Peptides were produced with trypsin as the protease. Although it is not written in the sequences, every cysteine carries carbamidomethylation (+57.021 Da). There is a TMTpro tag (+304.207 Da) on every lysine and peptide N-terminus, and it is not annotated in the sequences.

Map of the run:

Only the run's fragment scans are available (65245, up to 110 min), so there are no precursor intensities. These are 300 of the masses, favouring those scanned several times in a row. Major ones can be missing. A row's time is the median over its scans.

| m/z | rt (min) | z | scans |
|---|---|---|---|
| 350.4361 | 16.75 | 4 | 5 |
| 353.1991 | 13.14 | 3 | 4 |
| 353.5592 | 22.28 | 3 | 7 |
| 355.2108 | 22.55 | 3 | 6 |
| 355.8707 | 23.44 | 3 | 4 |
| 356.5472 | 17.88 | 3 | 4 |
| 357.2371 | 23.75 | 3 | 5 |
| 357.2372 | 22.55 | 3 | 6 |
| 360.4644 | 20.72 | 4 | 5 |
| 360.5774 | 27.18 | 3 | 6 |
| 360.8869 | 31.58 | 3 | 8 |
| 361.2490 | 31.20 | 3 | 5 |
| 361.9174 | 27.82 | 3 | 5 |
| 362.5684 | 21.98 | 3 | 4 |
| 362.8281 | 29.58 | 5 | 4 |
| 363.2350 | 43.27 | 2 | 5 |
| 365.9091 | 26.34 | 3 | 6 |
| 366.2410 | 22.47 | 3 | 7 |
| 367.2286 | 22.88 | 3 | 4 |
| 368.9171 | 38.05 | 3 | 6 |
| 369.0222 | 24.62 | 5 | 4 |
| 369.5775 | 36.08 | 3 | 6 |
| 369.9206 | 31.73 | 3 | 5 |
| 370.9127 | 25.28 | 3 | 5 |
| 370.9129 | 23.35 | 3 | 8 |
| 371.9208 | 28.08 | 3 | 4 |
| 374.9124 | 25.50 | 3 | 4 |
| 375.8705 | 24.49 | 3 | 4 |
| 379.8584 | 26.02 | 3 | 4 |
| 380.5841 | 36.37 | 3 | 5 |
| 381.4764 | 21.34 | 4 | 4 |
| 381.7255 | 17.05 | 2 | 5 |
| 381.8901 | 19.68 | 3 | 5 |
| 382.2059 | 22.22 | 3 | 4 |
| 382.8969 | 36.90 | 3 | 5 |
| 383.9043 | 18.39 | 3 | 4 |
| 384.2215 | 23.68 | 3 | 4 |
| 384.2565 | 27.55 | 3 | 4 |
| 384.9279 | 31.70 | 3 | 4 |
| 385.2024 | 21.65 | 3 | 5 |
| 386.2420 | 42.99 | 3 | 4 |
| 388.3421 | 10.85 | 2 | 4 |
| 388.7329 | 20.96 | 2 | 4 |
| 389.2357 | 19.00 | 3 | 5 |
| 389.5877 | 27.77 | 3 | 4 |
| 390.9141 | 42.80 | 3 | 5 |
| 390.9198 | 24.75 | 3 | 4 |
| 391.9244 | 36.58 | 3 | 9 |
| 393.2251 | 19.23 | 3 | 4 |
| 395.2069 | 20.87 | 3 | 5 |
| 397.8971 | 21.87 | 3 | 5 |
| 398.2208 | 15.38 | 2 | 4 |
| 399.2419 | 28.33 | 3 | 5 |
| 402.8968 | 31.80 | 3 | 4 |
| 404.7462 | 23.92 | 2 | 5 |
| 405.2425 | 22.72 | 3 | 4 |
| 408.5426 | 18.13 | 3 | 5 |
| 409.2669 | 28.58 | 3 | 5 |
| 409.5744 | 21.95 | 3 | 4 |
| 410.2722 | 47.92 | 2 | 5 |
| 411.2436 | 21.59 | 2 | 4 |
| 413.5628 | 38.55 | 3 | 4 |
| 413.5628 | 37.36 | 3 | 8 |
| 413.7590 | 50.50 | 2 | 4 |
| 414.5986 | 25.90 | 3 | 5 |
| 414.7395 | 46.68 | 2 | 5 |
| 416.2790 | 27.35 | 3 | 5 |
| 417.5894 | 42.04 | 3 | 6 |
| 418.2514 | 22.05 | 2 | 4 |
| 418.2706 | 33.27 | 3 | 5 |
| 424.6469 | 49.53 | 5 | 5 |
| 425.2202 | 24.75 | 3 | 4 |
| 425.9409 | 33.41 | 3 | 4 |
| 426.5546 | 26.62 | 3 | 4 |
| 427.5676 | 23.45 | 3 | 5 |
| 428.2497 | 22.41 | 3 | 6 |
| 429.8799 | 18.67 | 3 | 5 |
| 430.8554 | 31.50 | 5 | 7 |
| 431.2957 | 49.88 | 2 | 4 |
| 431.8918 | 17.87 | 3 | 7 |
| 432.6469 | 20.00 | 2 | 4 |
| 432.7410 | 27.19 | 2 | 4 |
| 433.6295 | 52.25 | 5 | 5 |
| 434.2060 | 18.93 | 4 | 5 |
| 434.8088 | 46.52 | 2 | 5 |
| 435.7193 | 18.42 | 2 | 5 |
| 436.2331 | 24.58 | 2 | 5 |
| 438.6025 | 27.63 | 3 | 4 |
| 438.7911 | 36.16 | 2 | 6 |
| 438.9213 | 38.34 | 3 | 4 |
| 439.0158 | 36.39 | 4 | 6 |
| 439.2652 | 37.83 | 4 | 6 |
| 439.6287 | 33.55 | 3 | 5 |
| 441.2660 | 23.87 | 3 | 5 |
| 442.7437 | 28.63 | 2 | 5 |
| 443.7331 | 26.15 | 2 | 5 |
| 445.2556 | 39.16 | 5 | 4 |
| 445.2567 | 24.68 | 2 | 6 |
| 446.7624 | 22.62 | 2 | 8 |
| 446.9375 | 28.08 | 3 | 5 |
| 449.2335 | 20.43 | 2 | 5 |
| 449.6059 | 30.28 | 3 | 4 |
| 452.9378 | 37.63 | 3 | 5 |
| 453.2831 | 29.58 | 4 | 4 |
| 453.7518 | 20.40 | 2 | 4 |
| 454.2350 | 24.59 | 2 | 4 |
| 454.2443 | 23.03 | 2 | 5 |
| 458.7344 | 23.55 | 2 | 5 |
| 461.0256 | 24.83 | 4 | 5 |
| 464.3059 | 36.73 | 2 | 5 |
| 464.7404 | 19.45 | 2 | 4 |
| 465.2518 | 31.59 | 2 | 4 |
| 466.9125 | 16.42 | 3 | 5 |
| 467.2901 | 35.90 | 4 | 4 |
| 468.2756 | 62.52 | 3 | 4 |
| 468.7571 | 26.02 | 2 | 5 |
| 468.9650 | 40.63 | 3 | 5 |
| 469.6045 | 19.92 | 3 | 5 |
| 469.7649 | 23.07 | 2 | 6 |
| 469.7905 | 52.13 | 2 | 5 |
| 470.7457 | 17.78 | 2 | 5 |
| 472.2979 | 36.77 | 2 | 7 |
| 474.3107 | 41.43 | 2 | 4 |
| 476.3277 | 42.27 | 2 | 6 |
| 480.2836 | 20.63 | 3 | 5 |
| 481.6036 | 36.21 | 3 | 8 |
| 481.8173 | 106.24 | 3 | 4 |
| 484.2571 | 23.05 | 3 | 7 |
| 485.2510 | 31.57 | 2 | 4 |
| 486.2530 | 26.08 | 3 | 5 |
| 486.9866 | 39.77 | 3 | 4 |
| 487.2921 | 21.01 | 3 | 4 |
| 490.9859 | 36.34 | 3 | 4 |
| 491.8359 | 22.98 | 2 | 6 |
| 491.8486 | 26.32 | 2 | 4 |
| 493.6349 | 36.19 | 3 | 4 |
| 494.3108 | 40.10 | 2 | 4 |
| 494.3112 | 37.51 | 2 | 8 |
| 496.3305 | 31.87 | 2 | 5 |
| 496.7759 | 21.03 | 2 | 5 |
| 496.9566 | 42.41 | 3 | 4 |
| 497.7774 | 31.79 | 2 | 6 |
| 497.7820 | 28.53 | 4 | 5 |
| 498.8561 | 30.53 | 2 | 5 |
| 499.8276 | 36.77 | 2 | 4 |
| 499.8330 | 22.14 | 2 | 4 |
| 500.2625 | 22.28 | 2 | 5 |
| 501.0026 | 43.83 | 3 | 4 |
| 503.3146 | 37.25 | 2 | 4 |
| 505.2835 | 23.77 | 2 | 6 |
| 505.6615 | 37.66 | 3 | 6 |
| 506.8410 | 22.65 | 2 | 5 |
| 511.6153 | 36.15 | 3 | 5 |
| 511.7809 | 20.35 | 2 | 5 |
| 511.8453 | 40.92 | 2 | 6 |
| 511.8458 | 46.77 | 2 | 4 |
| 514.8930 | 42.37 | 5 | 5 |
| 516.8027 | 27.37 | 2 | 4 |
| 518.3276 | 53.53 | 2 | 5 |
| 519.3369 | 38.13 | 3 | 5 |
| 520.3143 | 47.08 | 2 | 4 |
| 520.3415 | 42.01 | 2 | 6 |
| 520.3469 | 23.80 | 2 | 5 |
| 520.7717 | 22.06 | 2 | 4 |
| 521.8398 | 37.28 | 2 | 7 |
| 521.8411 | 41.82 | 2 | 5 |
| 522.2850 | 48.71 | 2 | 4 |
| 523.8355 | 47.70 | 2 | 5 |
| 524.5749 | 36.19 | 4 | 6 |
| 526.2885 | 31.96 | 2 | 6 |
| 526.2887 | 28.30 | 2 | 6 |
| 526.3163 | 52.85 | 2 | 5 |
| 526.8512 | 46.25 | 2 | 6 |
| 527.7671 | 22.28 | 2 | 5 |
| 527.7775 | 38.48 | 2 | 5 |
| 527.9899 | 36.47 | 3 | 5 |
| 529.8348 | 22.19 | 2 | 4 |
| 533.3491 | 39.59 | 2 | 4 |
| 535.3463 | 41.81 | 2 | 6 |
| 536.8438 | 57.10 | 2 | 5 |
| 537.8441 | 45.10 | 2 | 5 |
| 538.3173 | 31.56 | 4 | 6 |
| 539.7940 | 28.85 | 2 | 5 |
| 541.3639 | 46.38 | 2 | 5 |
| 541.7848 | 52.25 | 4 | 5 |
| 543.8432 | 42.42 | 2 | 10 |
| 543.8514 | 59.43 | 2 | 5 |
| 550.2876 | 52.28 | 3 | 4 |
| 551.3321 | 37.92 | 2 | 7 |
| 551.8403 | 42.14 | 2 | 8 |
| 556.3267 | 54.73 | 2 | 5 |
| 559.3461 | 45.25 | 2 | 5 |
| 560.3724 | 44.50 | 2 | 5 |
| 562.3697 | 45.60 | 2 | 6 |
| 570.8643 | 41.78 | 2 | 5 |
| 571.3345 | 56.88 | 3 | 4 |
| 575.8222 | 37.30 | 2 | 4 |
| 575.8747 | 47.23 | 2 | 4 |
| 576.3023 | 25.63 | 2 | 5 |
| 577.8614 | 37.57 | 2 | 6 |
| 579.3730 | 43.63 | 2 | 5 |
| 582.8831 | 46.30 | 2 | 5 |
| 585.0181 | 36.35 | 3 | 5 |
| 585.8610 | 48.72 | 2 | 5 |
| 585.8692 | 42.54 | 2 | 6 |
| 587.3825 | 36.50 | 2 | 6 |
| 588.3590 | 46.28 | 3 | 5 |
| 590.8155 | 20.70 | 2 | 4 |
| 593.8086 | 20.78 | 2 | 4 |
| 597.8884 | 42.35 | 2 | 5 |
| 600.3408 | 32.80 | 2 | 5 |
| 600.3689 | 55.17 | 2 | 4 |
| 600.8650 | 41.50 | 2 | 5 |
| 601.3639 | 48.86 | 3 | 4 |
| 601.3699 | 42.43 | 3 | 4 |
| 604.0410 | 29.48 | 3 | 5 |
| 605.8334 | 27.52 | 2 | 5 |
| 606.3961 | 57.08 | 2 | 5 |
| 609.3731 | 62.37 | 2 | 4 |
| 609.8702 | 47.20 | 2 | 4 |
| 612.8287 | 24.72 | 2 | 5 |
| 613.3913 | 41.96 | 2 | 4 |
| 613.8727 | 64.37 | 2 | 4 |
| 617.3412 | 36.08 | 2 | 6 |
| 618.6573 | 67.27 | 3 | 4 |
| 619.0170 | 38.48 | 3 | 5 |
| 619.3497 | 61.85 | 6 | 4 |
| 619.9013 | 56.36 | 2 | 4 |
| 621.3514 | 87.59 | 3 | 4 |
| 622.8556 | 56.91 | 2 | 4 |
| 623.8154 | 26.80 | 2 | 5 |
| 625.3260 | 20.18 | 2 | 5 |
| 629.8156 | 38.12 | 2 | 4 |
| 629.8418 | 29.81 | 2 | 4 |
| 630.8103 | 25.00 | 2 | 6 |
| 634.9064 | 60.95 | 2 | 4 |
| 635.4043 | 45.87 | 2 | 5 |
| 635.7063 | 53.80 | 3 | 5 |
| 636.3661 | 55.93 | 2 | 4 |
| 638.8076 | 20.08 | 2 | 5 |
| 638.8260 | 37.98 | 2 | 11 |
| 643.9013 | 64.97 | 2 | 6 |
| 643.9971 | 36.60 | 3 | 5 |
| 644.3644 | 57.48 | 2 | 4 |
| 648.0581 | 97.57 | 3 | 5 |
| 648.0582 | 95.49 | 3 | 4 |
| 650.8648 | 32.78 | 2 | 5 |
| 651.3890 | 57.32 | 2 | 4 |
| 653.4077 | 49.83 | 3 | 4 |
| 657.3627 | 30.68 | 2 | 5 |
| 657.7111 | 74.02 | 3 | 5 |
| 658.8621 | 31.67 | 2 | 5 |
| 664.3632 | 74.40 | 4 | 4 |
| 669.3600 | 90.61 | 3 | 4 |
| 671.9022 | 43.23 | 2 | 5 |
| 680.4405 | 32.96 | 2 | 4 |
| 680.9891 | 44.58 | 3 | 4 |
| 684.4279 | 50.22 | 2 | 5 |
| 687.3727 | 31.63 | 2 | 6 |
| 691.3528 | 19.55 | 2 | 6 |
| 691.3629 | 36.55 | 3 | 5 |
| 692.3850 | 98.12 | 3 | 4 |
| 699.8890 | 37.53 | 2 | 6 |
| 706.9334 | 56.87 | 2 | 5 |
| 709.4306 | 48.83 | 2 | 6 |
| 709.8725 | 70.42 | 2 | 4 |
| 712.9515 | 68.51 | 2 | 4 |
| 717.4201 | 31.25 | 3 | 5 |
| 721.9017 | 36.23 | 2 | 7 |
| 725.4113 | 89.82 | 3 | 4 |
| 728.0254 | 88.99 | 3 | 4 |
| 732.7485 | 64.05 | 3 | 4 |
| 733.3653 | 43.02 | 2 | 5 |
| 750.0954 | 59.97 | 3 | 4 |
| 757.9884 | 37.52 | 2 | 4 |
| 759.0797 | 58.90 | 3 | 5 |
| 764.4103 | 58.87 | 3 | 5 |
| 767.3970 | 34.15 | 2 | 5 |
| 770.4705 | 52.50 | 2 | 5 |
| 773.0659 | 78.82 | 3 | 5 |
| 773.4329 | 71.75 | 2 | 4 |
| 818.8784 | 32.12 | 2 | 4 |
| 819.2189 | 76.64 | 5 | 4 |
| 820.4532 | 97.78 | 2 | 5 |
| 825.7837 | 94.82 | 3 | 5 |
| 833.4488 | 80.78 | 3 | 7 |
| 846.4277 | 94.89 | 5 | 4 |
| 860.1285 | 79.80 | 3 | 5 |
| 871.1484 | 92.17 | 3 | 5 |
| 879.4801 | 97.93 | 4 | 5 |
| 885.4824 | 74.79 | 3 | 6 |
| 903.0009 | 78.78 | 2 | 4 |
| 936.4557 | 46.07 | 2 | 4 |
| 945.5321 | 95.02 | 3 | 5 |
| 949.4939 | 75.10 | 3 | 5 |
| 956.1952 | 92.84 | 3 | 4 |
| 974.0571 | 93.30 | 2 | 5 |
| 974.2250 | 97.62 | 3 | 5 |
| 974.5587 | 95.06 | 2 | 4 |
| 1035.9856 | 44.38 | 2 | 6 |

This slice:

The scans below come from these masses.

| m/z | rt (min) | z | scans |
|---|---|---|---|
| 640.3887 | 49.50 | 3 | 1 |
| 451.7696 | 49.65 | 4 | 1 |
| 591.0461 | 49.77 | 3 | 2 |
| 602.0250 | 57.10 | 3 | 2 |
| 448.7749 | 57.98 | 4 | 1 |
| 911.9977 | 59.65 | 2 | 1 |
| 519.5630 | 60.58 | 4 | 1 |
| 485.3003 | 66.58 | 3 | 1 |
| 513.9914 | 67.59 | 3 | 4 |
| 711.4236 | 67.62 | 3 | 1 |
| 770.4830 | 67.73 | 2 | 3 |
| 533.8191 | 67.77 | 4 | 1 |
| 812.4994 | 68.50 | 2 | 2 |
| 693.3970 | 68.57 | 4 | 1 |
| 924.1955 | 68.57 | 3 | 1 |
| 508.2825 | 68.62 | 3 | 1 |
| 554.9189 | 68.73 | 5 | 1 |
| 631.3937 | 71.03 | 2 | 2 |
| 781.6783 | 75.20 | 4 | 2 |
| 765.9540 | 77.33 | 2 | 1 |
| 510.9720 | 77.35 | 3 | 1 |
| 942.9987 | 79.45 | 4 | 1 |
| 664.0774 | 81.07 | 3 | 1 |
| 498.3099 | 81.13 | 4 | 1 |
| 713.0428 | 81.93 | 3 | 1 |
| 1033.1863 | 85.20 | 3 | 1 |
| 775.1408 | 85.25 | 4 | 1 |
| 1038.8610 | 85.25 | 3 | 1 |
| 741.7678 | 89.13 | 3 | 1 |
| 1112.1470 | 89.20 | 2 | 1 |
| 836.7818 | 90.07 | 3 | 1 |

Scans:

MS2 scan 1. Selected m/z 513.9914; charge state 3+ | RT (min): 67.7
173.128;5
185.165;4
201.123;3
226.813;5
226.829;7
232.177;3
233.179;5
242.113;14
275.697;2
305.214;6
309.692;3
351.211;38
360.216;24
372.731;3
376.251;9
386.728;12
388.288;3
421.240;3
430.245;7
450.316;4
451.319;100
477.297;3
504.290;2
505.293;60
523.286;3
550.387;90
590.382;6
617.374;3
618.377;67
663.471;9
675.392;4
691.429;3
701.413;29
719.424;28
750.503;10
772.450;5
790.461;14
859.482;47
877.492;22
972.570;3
Matches: {"AEITASLVK": "high, 99%"}
Ion assignments: 451.319 = y(1), 550.387 = y(2), 618.377 = b(3), 505.293 = b(2), 859.482 = b(6)-H2O, 701.413 = b(4)-H2O, 719.424 = b(4), 877.492 = b(6), 790.461 = b(5), 750.503 = y(4), 376.251 = b(1), 663.471 = y(3), 305.214 = cleaved tag, 590.382 = a(3), 173.128 = internal SL-CO, 772.450 = b(5)-H2O, 972.570 = b(7)-H2O, 201.123 = internal SL, 477.297 = a(2), 691.429 = a(4), 275.697 = y(2)^2

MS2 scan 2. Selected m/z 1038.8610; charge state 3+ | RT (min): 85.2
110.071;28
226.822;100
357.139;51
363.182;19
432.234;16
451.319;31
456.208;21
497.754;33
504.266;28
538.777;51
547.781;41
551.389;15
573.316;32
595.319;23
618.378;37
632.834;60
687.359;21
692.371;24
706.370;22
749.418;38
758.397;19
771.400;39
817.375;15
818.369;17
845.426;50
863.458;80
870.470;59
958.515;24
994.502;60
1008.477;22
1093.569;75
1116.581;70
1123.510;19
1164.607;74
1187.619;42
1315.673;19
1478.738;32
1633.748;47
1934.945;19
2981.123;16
Matches: {"AELMNMVAP[Oxidation]SGDVYQAGTLSANPIGMR picked at isotope +1": "fairly high, 90%"}
Ion assignments: 863.458 = b(5), 1093.569 = b(7), 1164.607 = b(8), 1116.581 = y(11), 994.502 = b(6), 845.426 = y(8), 1187.619 = y(12), 749.418 = b(4), 618.378 = b(3), 1478.738 = y(14), 573.316 = y(5), 958.515 = y(9), 687.359 = y(6), 758.397 = y(7), 363.182 = y(3), 1315.673 = y(13)

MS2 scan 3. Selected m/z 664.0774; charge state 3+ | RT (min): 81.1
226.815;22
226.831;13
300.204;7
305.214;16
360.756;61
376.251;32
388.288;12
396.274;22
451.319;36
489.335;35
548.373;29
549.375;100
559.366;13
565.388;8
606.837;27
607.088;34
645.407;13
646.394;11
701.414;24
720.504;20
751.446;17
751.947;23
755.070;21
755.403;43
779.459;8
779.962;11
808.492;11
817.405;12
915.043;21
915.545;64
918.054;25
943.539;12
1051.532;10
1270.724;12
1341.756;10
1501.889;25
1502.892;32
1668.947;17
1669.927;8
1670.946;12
Matches: {"ALPDIEVIDLRK": "high, 99%"}
Ion assignments: 915.545 = a(6), 360.756 = y(3)^2, 451.319 = y(1), 489.335 = b(2), 376.251 = b(1), 1502.892 = y(10)+i, 1501.889 = y(10), 701.414 = b(4), 751.947 = y(10)^2+i, 720.504 = y(3), 751.446 = y(10)^2, 305.214 = cleaved tag, 645.407 = y(8)^2, 943.539 = b(6), 1270.724 = b(9)

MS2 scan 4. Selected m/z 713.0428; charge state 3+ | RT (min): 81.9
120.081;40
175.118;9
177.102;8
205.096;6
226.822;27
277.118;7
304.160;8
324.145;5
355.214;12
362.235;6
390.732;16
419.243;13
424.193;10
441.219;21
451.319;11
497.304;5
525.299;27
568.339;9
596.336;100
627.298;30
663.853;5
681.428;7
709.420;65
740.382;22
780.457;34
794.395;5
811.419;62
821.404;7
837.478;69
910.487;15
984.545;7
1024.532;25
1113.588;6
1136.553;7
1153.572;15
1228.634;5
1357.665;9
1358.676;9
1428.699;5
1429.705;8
Matches: {"GYAIAGFENVALWHER": "high, 99%"}
Ion assignments: 596.336 = b(3), 837.478 = b(6), 709.420 = b(4), 811.419 = y(6), 120.081 = imm F, 780.457 = b(5), 627.298 = y(4), 525.299 = b(2), 1024.532 = y(8), 740.382 = y(5), 441.219 = y(3), 910.487 = y(7), 1153.572 = y(9), 424.193 = y(3)-NH3, 175.118 = y(1), 1358.676 = y(11)+i, 568.339 = a(3), 1357.665 = y(11), 1429.705 = y(12)+i, 304.160 = y(2), 177.102 = internal GF-CO, 1136.553 = y(9)-NH3, 984.545 = b(7), 277.118 = internal FE, 681.428 = a(4), 362.235 = b(1), 205.096 = internal GF, 1113.588 = b(8), 1428.699 = y(12), 497.304 = a(2), 794.395 = y(6)-NH3, 324.145 = internal WH

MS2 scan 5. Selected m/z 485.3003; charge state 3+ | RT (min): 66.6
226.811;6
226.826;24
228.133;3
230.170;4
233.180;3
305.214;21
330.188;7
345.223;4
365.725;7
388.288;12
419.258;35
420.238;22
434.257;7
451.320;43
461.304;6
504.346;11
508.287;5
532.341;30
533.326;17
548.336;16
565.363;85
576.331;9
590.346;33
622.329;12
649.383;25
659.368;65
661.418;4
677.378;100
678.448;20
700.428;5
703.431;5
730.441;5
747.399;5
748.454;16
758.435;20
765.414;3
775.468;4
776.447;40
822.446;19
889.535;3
Matches: {"DLGSVLNK": "high, 99%"}
Ion assignments: 677.378 = b(4), 565.363 = y(2), 659.368 = b(4)-H2O, 451.320 = y(1), 776.447 = b(5), 590.346 = b(3), 649.383 = a(4), 420.238 = b(1), 305.214 = cleaved tag, 678.448 = y(3), 758.435 = b(5)-H2O, 533.326 = b(2), 548.336 = y(2)-NH3, 748.454 = a(5), 661.418 = y(3)-NH3, 889.535 = b(6), 228.133 = internal LN
Another precursor seems to contribute: NIVSLNYAVR (3+, m/z 484.95): 345.223 = y(3), 508.287 = y(4), 532.341 = b(2), 622.329 = y(5), 822.446 = y(7)

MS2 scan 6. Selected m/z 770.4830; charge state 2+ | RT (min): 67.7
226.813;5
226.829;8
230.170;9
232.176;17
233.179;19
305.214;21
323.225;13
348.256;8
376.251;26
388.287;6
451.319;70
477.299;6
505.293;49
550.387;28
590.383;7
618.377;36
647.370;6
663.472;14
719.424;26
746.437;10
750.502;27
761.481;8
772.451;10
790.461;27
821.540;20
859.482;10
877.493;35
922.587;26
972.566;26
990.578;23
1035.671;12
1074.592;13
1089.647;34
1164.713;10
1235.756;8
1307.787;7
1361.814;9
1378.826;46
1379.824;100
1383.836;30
The same neutral mass as scan 1, in a different charge state and at about the same time. The peaks in common include scan 1's b(3), b(4), b(5), b(6), y(1), y(2), y(3) and y(4).
Matches: {"AEITASLVK": "high, 99%"}
Ion assignments: 451.319 = y(1), 505.293 = b(2), 618.377 = b(3), 877.493 = b(6), 1089.647 = b(8), 550.387 = y(2), 750.502 = y(4), 790.461 = b(5), 376.251 = b(1), 719.424 = b(4), 972.566 = b(7)-H2O, 922.587 = y(6), 990.578 = b(7), 305.214 = cleaved tag, 821.540 = y(5), 663.472 = y(3), 1035.671 = y(7), 1164.713 = y(8), 859.482 = b(6)-H2O, 772.451 = b(5)-H2O, 348.256 = a(1), 761.481 = prec-H2O^2, 590.383 = a(3), 477.299 = a(2)

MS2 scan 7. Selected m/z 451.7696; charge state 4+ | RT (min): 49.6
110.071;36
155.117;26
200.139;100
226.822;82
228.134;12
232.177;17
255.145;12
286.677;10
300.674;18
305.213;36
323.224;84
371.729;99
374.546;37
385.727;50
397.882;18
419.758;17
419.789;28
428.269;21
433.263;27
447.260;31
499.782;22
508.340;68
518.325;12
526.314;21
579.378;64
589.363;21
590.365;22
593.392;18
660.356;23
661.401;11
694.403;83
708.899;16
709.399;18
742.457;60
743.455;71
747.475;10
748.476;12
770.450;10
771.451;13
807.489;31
Matches: {"NIGISAHIDAGK": "fairly high, 90%"}
Ion assignments: 694.403 = y(4), 508.340 = y(2), 579.378 = y(3), 110.071 = imm H, 305.213 = cleaved tag, 807.489 = y(5), 499.782 = y(7)-NH3^2, 589.363 = b(3)

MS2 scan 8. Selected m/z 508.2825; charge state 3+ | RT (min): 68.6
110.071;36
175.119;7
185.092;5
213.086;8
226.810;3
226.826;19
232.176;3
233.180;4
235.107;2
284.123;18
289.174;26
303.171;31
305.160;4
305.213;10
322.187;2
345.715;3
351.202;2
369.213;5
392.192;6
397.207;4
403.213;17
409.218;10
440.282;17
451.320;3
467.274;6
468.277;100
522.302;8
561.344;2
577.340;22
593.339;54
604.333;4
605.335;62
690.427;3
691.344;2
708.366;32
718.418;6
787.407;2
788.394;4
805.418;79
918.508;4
Matches: {"YHLPDAISFR": "high, 99%"}
Ion assignments: 468.277 = b(1), 805.418 = y(7), 605.335 = b(2), 593.339 = y(5), 110.071 = imm H, 708.366 = y(6), 303.171 = b(2)^2, 577.340 = a(2), 284.123 = internal PDA, 440.282 = a(1), 403.213 = y(7)^2, 409.218 = y(3), 305.213 = cleaved tag, 522.302 = y(4), 213.086 = internal PD, 175.119 = y(1), 392.192 = y(3)-NH3, 718.418 = b(3), 185.092 = internal PD-CO, 918.508 = y(8), 788.394 = y(7)-NH3, 397.207 = internal LPDA, 305.160 = y(2)-NH3, 690.427 = a(3), 322.187 = y(2), 787.407 = y(7)-H2O, 235.107 = internal SF, 691.344 = y(6)-NH3

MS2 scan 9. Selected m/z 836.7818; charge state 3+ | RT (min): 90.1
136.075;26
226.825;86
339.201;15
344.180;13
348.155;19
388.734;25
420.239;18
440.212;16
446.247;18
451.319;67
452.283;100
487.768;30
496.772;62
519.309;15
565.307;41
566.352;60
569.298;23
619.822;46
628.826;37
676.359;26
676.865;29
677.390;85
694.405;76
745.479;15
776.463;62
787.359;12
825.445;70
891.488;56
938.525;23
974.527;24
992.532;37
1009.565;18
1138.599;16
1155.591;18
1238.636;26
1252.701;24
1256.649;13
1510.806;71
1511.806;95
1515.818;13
Matches: {"FPGAVDTYTIEALMQDK picked at isotope +1": "high, 99%"}
Ion assignments: 452.283 = b(1), 677.390 = b(4), 694.405 = y(3), 825.445 = y(4), 451.319 = y(1), 776.463 = b(5), 496.772 = y(6)-NH3^2, 566.352 = y(2), 891.488 = b(6), 992.532 = b(7), 676.865 = y(9)^2, 1238.636 = b(9)-H2O, 136.075 = imm Y, 974.527 = b(7)-H2O, 938.525 = y(5), 1009.565 = y(6), 1155.591 = b(8), 440.212 = internal PGAVD, 1138.599 = y(7), 1256.649 = b(9), 344.180 = internal TIE, 1515.818 = y(10)

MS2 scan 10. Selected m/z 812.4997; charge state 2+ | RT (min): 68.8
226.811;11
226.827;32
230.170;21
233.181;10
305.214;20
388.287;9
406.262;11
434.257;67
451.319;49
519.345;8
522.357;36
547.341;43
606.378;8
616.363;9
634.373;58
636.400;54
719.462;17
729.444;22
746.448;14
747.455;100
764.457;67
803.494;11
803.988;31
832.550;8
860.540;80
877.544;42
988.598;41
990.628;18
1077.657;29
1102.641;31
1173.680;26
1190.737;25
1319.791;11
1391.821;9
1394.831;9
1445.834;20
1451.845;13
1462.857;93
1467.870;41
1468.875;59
Matches: {"ELSLIQNAK": "high, 99%"}
Ion assignments: 747.455 = b(4), 860.540 = b(5), 434.257 = b(1), 764.457 = y(4), 634.373 = b(3), 636.400 = y(3), 451.319 = y(1), 547.341 = b(2), 877.544 = y(5), 988.598 = b(6), 522.357 = y(2), 803.988 = prec-NH3^2, 1102.641 = b(7), 1077.657 = y(7), 1173.680 = b(8), 1190.737 = y(8), 729.444 = b(4)-H2O, 305.214 = cleaved tag, 990.628 = y(6), 719.462 = a(4), 746.448 = y(4)-H2O, 803.494 = prec-H2O^2, 406.262 = a(1), 616.363 = b(3)-H2O, 519.345 = a(2), 606.378 = a(3), 832.550 = a(5)

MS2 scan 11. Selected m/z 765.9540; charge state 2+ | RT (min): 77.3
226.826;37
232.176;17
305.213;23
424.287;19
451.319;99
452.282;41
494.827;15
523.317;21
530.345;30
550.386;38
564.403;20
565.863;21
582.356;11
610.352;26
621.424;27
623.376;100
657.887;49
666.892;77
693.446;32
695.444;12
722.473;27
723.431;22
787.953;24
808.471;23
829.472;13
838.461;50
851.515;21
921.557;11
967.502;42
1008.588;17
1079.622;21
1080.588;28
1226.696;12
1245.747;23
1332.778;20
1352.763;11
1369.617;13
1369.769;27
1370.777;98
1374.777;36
Matches: {"FASLDELK": "high, 99%"}
Ion assignments: 451.319 = y(1), 838.461 = b(5), 967.502 = b(6), 452.282 = b(1), 693.446 = y(3), 1080.588 = b(7), 610.352 = b(3), 305.213 = cleaved tag, 808.471 = y(4), 723.431 = b(4), 523.317 = b(2), 1079.622 = y(7), 564.403 = y(2), 424.287 = a(1), 1008.588 = y(6), 695.444 = a(4), 921.557 = y(5), 582.356 = a(3)
Another precursor seems to contribute: RVTITIAADSIETAVK (3+, m/z 766.13): 550.386 = y(2), 621.424 = y(3), 722.473 = y(4), 851.515 = y(5), 1245.747 = b(9), 1332.778 = b(10)

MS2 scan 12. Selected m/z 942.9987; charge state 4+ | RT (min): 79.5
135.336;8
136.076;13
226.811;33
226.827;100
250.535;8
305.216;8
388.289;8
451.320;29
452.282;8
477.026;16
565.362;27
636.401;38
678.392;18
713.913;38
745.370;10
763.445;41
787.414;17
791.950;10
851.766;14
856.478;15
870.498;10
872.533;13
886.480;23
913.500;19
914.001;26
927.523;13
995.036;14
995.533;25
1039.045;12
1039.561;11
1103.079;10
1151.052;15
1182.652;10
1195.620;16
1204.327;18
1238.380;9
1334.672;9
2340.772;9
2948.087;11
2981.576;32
Matches: {"DSGKPVYAVGENYSQGQYYLASFANK": "fairly high, 90%"}
Ion assignments: 763.445 = b(9)^2, 636.401 = y(3), 713.913 = b(8)^2, 451.320 = y(1), 565.362 = y(2), 914.001 = b(12)^2+i, 995.533 = b(13)^2+i, 913.500 = b(12)^2, 678.392 = b(7)^2, 856.478 = b(11)^2, 995.036 = b(13)^2, 136.076 = imm Y, 870.498 = y(5), 791.950 = b(10)^2, 305.216 = cleaved tag

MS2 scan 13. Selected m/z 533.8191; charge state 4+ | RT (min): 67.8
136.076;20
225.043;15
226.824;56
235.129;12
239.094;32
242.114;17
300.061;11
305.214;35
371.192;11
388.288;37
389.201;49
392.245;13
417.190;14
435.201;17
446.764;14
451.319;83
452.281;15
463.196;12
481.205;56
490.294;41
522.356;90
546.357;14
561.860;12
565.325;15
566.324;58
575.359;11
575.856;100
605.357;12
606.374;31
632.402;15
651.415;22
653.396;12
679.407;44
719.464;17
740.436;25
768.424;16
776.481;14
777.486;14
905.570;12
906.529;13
Matches: {"GQLDKLTDMAK": "high, 99%"}
Ion assignments: 575.856 = b(5)^2, 522.356 = y(2), 451.319 = y(1), 490.294 = b(2), 305.214 = cleaved tag, 740.436 = b(8)^2, 768.424 = y(4), 632.402 = b(6)^2, 653.396 = y(3)

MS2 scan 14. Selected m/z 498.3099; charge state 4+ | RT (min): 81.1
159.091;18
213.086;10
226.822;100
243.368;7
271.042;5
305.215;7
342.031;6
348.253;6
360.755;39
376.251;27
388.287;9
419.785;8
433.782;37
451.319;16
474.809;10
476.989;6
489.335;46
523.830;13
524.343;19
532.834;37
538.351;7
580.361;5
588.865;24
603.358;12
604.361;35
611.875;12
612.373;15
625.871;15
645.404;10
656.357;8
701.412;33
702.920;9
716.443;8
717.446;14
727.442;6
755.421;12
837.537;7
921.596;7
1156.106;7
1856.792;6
Same neutral mass as scan 3, in a different charge state and at about the same time. Shared peaks include scan 3's b(1), b(2), b(4), y(1), y(3)^2 and y(8)^2.
Matches: {"ALPDIEVIDLRK": "high, 99%"}
Ion assignments: 489.335 = b(2), 360.755 = y(3)^2, 701.412 = b(4), 376.251 = b(1), 588.865 = y(7)^2, 524.343 = y(6)^2, 451.319 = y(1), 474.809 = y(5)^2, 645.404 = y(8)^2, 702.920 = y(9)^2, 305.215 = cleaved tag, 348.253 = a(1)

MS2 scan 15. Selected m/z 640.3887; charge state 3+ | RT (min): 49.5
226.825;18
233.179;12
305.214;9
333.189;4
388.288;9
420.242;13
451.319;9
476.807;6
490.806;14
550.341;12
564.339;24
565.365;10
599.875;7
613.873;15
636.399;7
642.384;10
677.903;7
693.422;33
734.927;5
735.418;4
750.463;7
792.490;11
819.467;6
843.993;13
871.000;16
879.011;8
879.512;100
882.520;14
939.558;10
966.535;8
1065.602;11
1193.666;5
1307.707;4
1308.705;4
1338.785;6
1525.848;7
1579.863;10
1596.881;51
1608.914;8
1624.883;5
Matches: {"DKQFVGANK": "high, 99%"}
Ion assignments: 693.422 = y(4), 564.339 = b(4)^2, 613.873 = b(5)^2, 490.806 = b(3)^2, 420.242 = b(1), 792.490 = y(5), 642.384 = b(6)^2, 939.558 = y(6), 565.365 = y(2), 305.214 = cleaved tag, 451.319 = y(1), 677.903 = b(7)^2, 750.463 = y(8)^2, 636.399 = y(3), 734.927 = b(8)^2

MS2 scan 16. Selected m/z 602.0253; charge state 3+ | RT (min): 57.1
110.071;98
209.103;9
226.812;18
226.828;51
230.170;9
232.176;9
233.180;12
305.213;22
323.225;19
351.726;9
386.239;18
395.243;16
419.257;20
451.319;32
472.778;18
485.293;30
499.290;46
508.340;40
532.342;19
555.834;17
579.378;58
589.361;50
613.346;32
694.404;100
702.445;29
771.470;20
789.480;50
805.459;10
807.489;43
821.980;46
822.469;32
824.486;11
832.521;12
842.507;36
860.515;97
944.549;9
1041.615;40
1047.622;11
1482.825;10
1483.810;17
The same neutral mass as scan 7, at another charge, but 7 min later. The peaks in common include scan 7's b(3), y(2), y(3), y(4) and y(5).
Matches: {"NIGISAHIDAGK": "high, 99%"}
Ion assignments: 694.404 = y(4), 110.071 = imm H, 860.515 = b(6), 579.378 = y(3), 589.361 = b(3), 789.480 = b(5), 499.290 = b(7)^2, 807.489 = y(5), 508.340 = y(2), 842.507 = b(6)-H2O, 451.319 = y(1), 613.346 = b(9)^2, 702.445 = b(4), 305.213 = cleaved tag, 419.257 = b(1), 771.470 = b(5)-H2O, 532.342 = b(2), 472.778 = y(6)^2, 555.834 = b(8)^2, 395.243 = y(5)-H2O^2, 832.521 = a(6), 209.103 = internal AH, 944.549 = y(6)

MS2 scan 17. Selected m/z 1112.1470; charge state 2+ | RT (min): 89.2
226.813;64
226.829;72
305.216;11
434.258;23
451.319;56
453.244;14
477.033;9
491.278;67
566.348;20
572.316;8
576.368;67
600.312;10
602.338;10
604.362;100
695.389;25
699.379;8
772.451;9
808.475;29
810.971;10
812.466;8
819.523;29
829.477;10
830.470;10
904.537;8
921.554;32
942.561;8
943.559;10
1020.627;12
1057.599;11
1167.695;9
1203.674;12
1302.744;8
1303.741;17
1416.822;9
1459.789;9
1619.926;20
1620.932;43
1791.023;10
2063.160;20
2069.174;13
Matches: {"EGIPAGLNFVLLEDK": "high, 99%"}
Ion assignments: 604.362 = b(3), 576.368 = a(3), 491.278 = b(2), 451.319 = y(1), 921.554 = y(5), 808.475 = y(4), 695.389 = y(3), 434.258 = b(1), 566.348 = y(2), 1619.926 = y(12), 453.244 = internal PAGLN, 1020.627 = y(6), 1203.674 = b(9), 305.216 = cleaved tag, 600.312 = internal PAGLNF, 829.477 = b(6), 772.451 = b(5), 1167.695 = y(7), 1302.744 = b(10), 904.537 = y(5)-NH3, 942.561 = b(7)

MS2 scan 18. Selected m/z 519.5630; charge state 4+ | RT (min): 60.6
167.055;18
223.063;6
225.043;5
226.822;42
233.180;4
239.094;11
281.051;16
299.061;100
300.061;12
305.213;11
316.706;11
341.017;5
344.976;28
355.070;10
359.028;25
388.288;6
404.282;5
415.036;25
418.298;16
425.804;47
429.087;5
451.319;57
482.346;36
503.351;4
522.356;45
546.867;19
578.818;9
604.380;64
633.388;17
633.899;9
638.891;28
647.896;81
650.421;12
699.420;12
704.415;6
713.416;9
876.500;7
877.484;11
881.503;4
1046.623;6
Matches: {"IKIEDSMQAK": "high, 99%"}
Ion assignments: 647.896 = b(6)^2, 604.380 = b(5)^2, 451.319 = y(1), 425.804 = b(2)^2, 522.356 = y(2), 482.346 = b(3)^2, 638.891 = b(6)-H2O^2, 546.867 = b(4)^2, 633.388 = y(3)-NH3, 418.298 = b(1), 650.421 = y(3), 305.213 = cleaved tag, 713.416 = b(7)^2, 704.415 = b(7)-H2O^2

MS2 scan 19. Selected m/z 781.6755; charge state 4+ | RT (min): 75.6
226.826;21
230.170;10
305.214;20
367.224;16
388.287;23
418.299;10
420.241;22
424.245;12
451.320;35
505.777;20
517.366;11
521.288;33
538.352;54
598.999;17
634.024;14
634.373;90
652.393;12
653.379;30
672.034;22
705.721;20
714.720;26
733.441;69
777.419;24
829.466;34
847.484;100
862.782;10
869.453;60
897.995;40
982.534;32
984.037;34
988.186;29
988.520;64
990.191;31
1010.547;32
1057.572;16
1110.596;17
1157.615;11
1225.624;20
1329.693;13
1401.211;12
Matches: {"DTLVNYFTAHKDQLSEDSK": "high, 99%"}
Ion assignments: 847.484 = b(5), 634.373 = b(3), 733.441 = b(4), 869.453 = y(5), 538.352 = y(2), 897.995 = y(10)^2, 451.320 = y(1), 984.037 = y(12)^2, 829.466 = y(9)^2, 521.288 = b(2), 1010.547 = b(6), 982.534 = y(6), 653.379 = y(3), 714.720 = b(13)^3, 777.419 = prec-NH3^4, 420.241 = b(1), 672.034 = b(12)^3, 305.214 = cleaved tag, 1225.624 = y(8), 598.999 = y(10)^3, 1110.596 = y(7), 1057.572 = y(13)^2, 1329.693 = b(9), 1157.615 = b(7), 862.782 = b(17)^3

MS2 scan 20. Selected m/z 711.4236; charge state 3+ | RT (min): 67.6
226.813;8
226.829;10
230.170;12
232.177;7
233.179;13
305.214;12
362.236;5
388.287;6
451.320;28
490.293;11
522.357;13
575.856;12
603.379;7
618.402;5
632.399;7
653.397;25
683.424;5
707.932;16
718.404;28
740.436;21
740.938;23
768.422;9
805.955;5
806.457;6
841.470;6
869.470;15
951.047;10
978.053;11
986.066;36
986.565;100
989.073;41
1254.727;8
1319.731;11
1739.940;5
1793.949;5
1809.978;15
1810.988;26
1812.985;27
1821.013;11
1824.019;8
The same neutral mass as scan 13, in a different charge state and at about the same time. Recurring here: scan 13's b(2), b(5)^2, b(6)^2, b(8)^2, y(1), y(2), y(3) and y(4).
Matches: {"GQLDKLTDMAK": "high, 99%"}
Ion assignments: 451.320 = y(1), 718.404 = b(4), 653.397 = y(3), 740.938 = b(8)^2+i, 740.436 = b(8)^2, 707.932 = y(7)^2, 869.470 = y(5), 522.357 = y(2), 305.214 = cleaved tag, 575.856 = b(5)^2, 490.293 = b(2), 768.422 = y(4), 632.399 = b(6)^2, 603.379 = b(3), 806.457 = b(9)^2+i, 841.470 = b(10)^2, 805.955 = b(9)^2, 362.236 = b(1)

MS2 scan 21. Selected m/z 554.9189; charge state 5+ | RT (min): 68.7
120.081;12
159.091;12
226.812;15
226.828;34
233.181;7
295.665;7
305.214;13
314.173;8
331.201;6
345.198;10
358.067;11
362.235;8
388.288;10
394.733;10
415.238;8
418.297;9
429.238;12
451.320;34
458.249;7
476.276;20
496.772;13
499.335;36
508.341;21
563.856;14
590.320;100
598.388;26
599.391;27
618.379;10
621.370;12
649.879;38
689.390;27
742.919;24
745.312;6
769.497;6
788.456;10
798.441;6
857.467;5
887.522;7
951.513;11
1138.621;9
Matches: {"GNNVVVLGTQWGDEGKGK": "high, 99%"}
Ion assignments: 590.320 = b(3), 649.879 = y(7)^2, 499.335 = y(4)^2, 451.320 = y(1), 689.390 = b(4), 742.919 = y(8)^2, 508.341 = y(2), 476.276 = b(2), 563.856 = y(5)^2, 305.214 = cleaved tag, 159.091 = imm W, 621.370 = y(6)^2, 788.456 = b(5), 362.235 = b(1), 887.522 = b(6), 798.441 = y(9)-NH3^2, 857.467 = y(10)^2

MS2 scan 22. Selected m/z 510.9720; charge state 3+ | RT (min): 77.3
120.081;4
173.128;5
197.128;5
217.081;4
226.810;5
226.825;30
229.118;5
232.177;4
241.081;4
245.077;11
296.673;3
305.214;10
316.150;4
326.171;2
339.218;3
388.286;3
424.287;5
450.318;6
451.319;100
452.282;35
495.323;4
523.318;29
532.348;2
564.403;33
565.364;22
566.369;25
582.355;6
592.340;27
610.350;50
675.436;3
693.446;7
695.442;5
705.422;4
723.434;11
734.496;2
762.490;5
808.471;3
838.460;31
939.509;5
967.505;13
The same neutral mass as scan 11, at another charge and at about the same time. The peaks in common include that scan's b(3), b(4), b(5), b(6), y(1), y(2), y(3) and y(4).
Matches: {"FASLDELK": "high, 99%"}
Ion assignments: 451.319 = y(1), 610.350 = b(3), 452.282 = b(1), 564.403 = y(2), 838.460 = b(5), 523.318 = b(2), 592.340 = b(3)-H2O, 967.505 = b(6), 723.434 = b(4), 245.077 = internal DE, 305.214 = cleaved tag, 693.446 = y(3), 582.355 = a(3), 695.442 = a(4), 229.118 = internal LD, 424.287 = a(1), 939.509 = a(6), 217.081 = internal DE-CO, 316.150 = internal SLD, 495.323 = a(2), 705.422 = b(4)-H2O, 120.081 = imm F, 675.436 = y(3)-H2O, 808.471 = y(4)

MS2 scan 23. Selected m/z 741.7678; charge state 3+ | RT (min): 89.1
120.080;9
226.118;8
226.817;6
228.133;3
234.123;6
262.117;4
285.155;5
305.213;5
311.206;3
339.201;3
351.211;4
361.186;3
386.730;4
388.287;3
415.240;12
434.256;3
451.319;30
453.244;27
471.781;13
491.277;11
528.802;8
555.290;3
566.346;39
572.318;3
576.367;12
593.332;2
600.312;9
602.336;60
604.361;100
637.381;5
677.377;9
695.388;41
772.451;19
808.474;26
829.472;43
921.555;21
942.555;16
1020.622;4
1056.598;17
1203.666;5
The same neutral mass as scan 17, at another charge and at about the same time. Recurring here: scan 17's b(7), b(9), y(1), y(2), y(3), y(4), y(5) and y(6).
Matches: {"EGIPAGLNFVLLEDK": "high, 99%"}
Ion assignments: 604.361 = b(3), 829.472 = b(6), 695.388 = y(3), 566.346 = y(2), 451.319 = y(1), 453.244 = internal PAGLN, 808.474 = y(4), 921.555 = y(5), 772.451 = b(5), 1056.598 = b(8), 942.555 = b(7), 576.367 = a(3), 491.277 = b(2), 600.312 = internal PAGLNF, 120.080 = imm F, 677.377 = y(3)-H2O, 226.118 = internal PAG, 234.123 = internal NF-CO, 305.213 = cleaved tag, 285.155 = internal GLN, 1203.666 = b(9), 262.117 = internal NF, 1020.622 = y(6), 434.256 = b(1), 339.201 = internal GIPA, 361.186 = internal NFV, 228.133 = internal LN

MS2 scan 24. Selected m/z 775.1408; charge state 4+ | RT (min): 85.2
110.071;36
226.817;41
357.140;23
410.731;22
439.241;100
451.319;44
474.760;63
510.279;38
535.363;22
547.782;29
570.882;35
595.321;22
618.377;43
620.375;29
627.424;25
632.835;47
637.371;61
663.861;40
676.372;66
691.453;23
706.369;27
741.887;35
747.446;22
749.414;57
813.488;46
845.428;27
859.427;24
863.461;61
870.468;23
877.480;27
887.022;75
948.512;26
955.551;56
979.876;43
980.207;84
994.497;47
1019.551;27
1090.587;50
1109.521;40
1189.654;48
Matches: {"AELMNMVAPSGDVYQAGTLSANPIGMR": "low, 60%", "another sequence or form": "low, 40%"}
Ion assignments: 863.461 = b(5), 749.414 = b(4), 994.497 = b(6), 618.377 = b(3), 845.428 = y(8)

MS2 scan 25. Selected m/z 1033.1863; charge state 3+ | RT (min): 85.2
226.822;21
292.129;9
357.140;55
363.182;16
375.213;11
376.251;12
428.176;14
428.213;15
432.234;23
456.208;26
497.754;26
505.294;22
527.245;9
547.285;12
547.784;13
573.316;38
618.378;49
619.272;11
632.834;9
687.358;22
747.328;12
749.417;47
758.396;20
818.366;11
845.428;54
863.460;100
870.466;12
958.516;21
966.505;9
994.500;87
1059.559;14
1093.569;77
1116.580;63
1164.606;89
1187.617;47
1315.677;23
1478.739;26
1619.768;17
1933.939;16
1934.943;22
Matches: {"AELMNMVAPSGDVYQAGTLSANPIGMR": "high, 99%"}
Ion assignments: 863.460 = b(5), 1164.606 = b(8), 994.500 = b(6), 1093.569 = b(7), 1116.580 = y(11), 357.140 = internal PSGD, 845.428 = y(8), 618.378 = b(3), 1187.617 = y(12), 749.417 = b(4), 573.316 = y(5), 1478.739 = y(14), 456.208 = internal PSGDV, 1315.677 = y(13), 505.294 = b(2), 1934.943 = y(19)+i, 687.358 = y(6), 958.516 = y(9), 758.396 = y(7), 1933.939 = y(19), 363.182 = y(3), 1059.559 = y(10), 376.251 = b(1), 619.272 = internal PSGDVY, 966.505 = a(6), 292.129 = internal YQ

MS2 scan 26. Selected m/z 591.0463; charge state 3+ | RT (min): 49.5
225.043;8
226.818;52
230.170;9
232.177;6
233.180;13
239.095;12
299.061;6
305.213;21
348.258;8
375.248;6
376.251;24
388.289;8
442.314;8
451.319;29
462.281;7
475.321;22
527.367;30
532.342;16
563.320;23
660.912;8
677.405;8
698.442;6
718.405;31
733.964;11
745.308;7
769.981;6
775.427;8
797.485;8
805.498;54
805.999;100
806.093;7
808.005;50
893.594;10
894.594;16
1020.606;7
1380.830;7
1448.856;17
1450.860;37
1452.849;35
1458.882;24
Matches: {"AVQDGLKK": "high, 99%"}
Ion assignments: 718.405 = b(4), 527.367 = y(4)^2, 451.319 = y(1), 376.251 = b(1), 475.321 = b(2), 305.213 = cleaved tag, 442.314 = y(2)^2, 775.427 = b(5), 348.258 = a(1), 660.912 = b(7)^2, 698.442 = y(7)^2

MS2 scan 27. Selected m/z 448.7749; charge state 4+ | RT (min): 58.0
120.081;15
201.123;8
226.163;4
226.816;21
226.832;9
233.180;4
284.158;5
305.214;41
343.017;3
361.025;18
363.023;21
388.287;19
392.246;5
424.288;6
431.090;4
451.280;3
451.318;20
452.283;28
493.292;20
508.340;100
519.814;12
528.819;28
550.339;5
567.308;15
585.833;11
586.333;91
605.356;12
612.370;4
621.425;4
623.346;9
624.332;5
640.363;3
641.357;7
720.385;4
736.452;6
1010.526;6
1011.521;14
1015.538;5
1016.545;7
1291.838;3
Matches: {"FDGKDLGK": "high, 99%"}
Ion assignments: 508.340 = y(2), 586.333 = b(5)^2, 305.214 = cleaved tag, 528.819 = b(4)^2, 452.283 = b(1), 451.318 = y(1), 567.308 = b(2), 120.081 = imm F, 605.356 = internal DGK, 519.814 = b(4)-H2O^2, 424.288 = a(1), 736.452 = y(4), 624.332 = b(3), 621.425 = y(3), 720.385 = internal DGKD, 226.163 = y(1)^2

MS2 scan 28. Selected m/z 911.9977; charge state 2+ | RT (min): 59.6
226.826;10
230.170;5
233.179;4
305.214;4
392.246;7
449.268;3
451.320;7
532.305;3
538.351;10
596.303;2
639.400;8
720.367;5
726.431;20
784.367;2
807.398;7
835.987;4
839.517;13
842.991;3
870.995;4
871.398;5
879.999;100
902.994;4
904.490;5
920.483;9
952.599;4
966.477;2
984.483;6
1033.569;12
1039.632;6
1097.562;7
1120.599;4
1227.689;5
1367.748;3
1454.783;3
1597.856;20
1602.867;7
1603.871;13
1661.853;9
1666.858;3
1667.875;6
Matches: {"SGM[Oxidation]GMSIISTSK": "high, 99%"}
Ion assignments: 879.999 = prec-CH4SO^2, 726.431 = y(4), 839.517 = y(5), 1033.569 = b(8)-CH4SO, 538.351 = y(2), 920.483 = b(7)-CH4SO, 639.400 = y(3), 451.320 = y(1), 1097.562 = b(8), 392.246 = b(1), 807.398 = b(6)-CH4SO, 1039.632 = y(7), 984.483 = b(7), 871.398 = b(6), 720.367 = b(5)-CH4SO, 1227.689 = y(9), 1120.599 = b(9)-CH4SO, 902.994 = prec-H2O^2, 305.214 = cleaved tag, 952.599 = y(6), 449.268 = b(2), 532.305 = b(3)-CH4SO, 1367.748 = y(11)-CH4SO, 784.367 = b(5), 596.303 = b(3), 966.477 = b(7)-H2O

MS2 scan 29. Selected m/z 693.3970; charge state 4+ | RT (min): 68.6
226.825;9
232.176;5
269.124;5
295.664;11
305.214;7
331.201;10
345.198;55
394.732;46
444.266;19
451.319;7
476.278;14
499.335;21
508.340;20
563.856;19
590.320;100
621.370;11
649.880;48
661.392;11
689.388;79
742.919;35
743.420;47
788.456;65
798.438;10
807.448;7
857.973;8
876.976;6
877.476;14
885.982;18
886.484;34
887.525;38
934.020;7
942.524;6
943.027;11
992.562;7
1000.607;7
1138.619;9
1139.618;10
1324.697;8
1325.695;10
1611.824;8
The same neutral mass as scan 21, at another charge and at about the same time. Recurring here: that scan's b(6), y(1), y(2), y(4)^2, y(5)^2, y(6)^2, y(7)^2 and y(8)^2.
Matches: {"GNNVVVLGTQWGDEGKGK": "high, 99%"}
Ion assignments: 590.320 = b(3), 689.388 = b(4), 788.456 = b(5), 649.880 = y(7)^2, 743.420 = y(8)^2+i, 887.525 = b(6), 742.919 = y(8)^2, 886.484 = y(11)^2+i, 499.335 = y(4)^2, 508.340 = y(2), 563.856 = y(5)^2, 885.982 = y(11)^2, 877.476 = y(11)-NH3^2, 476.278 = b(2), 661.392 = a(4), 621.370 = y(6)^2, 943.027 = y(12)^2+i, 798.438 = y(9)-NH3^2, 934.020 = y(12)-NH3^2, 1000.607 = b(7), 451.319 = y(1), 305.214 = cleaved tag, 942.524 = y(12)^2, 876.976 = y(11)-H2O^2

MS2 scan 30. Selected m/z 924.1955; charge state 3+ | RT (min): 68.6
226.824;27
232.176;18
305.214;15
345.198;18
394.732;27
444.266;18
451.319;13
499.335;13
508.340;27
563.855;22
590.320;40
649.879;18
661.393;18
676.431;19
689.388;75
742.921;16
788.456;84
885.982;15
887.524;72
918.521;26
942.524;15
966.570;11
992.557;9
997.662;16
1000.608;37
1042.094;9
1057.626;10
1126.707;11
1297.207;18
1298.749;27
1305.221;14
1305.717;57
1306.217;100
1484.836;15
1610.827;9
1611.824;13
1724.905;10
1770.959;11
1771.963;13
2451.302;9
The same neutral mass as scan 29, in a different charge state and at about the same time. Shared peaks include scan 29's y(1), y(2), y(4)^2, y(5)^2, y(7)^2, y(8)^2, y(11)^2 and y(12)^2.
Matches: {"GNNVVVLGTQWGDEGKGK": "high, 99%"}
Ion assignments: 788.456 = b(5), 689.388 = b(4), 887.524 = b(6), 590.320 = b(3), 1000.608 = b(7), 1298.749 = y(7), 508.340 = y(2), 918.521 = prec-NH3^3, 563.855 = y(5)^2, 661.393 = a(4), 649.879 = y(7)^2, 997.662 = y(4), 742.921 = y(8)^2, 942.524 = y(12)^2, 305.214 = cleaved tag, 1484.836 = y(8), 885.982 = y(11)^2, 1771.963 = y(11)+i, 499.335 = y(4)^2, 451.319 = y(1), 1126.707 = y(5), 1770.959 = y(11), 1057.626 = b(8)

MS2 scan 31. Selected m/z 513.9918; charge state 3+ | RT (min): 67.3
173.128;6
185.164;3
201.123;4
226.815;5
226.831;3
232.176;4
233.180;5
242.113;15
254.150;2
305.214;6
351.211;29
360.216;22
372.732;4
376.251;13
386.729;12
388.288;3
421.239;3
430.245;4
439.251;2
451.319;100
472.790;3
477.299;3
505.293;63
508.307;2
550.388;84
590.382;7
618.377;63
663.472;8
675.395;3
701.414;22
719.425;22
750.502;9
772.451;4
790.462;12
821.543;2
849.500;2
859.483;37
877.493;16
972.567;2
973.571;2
The same precursor as scan 1 and at about the same time. Recurring here: that scan's b(3), b(4), b(5), b(6), y(1), y(2), y(3) and y(4).
Matches: {"AEITASLVK": "high, 99%"}
Ion assignments: 451.319 = y(1), 550.388 = y(2), 505.293 = b(2), 618.377 = b(3), 859.483 = b(6)-H2O, 701.414 = b(4)-H2O, 719.425 = b(4), 877.493 = b(6), 376.251 = b(1), 790.462 = b(5), 750.502 = y(4), 663.472 = y(3), 590.382 = a(3), 305.214 = cleaved tag, 173.128 = internal SL-CO, 772.451 = b(5)-H2O, 201.123 = internal SL, 477.299 = a(2), 849.500 = a(6), 973.571 = b(7)-H2O+i, 821.543 = y(5), 972.567 = b(7)-H2O

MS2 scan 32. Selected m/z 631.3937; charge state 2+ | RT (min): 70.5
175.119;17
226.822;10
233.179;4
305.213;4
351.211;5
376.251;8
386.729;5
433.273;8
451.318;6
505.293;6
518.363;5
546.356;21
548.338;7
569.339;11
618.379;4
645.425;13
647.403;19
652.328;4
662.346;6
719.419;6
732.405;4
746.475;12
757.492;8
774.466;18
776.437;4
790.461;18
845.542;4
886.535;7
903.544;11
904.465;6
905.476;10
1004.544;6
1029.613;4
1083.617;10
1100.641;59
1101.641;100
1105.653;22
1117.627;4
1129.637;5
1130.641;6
Matches: {"AELTAIIAR": "high, 99%"}
Ion assignments: 790.461 = b(5), 175.119 = y(1), 903.544 = b(6), 757.492 = y(7), 376.251 = b(1), 886.535 = y(8), 719.419 = b(4), 505.293 = b(2), 618.379 = b(3), 305.213 = cleaved tag
Another precursor seems to contribute: AGLVELVEINHVHR (3+, m/z 630.70): 433.273 = b(2), 546.356 = b(3), 645.425 = b(4), 662.346 = y(5), 774.466 = b(5)

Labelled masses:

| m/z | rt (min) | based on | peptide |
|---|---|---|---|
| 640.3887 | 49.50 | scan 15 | DKQFVGANK |
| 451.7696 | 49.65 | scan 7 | NIGISAHIDAGK |
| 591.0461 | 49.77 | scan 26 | AVQDGLKK |
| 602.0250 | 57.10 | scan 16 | NIGISAHIDAGK |
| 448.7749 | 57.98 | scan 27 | FDGKDLGK |
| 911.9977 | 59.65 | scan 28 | SGM[Oxidation]GMSIISTSK |
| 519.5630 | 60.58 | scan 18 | IKIEDSMQAK |
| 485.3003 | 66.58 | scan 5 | DLGSVLNK |
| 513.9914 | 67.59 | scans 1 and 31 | AEITASLVK |
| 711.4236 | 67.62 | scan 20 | GQLDKLTDMAK |
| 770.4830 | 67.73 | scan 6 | AEITASLVK |
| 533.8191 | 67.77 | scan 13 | GQLDKLTDMAK |
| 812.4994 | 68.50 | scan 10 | ELSLIQNAK |
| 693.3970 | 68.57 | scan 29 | GNNVVVLGTQWGDEGKGK |
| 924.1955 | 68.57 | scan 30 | GNNVVVLGTQWGDEGKGK |
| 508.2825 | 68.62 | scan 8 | YHLPDAISFR |
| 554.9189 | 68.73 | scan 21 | GNNVVVLGTQWGDEGKGK |
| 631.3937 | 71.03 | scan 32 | AELTAIIAR |
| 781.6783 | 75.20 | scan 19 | DTLVNYFTAHKDQLSEDSK |
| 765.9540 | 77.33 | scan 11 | FASLDELK |
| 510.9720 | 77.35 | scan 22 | FASLDELK |
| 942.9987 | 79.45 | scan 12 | DSGKPVYAVGENYSQGQYYLASFANK |
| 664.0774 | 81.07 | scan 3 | ALPDIEVIDLRK |
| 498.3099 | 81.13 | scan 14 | ALPDIEVIDLRK |
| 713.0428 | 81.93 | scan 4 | GYAIAGFENVALWHER |
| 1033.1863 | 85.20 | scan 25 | AELMNMVAPSGDVYQAGTLSANPIGMR |
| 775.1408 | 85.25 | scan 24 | AELMNMVAPSGDVYQAGTLSANPIGMR (uncertain) |
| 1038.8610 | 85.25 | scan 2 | AELMNMVAP[Oxidation]SGDVYQAGTLSANPIGMR picked at isotope +1 |
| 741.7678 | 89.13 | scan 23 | EGIPAGLNFVLLEDK |
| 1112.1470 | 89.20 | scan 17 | EGIPAGLNFVLLEDK |
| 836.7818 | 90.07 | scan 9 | FPGAVDTYTIEALMQDK picked at isotope +1 |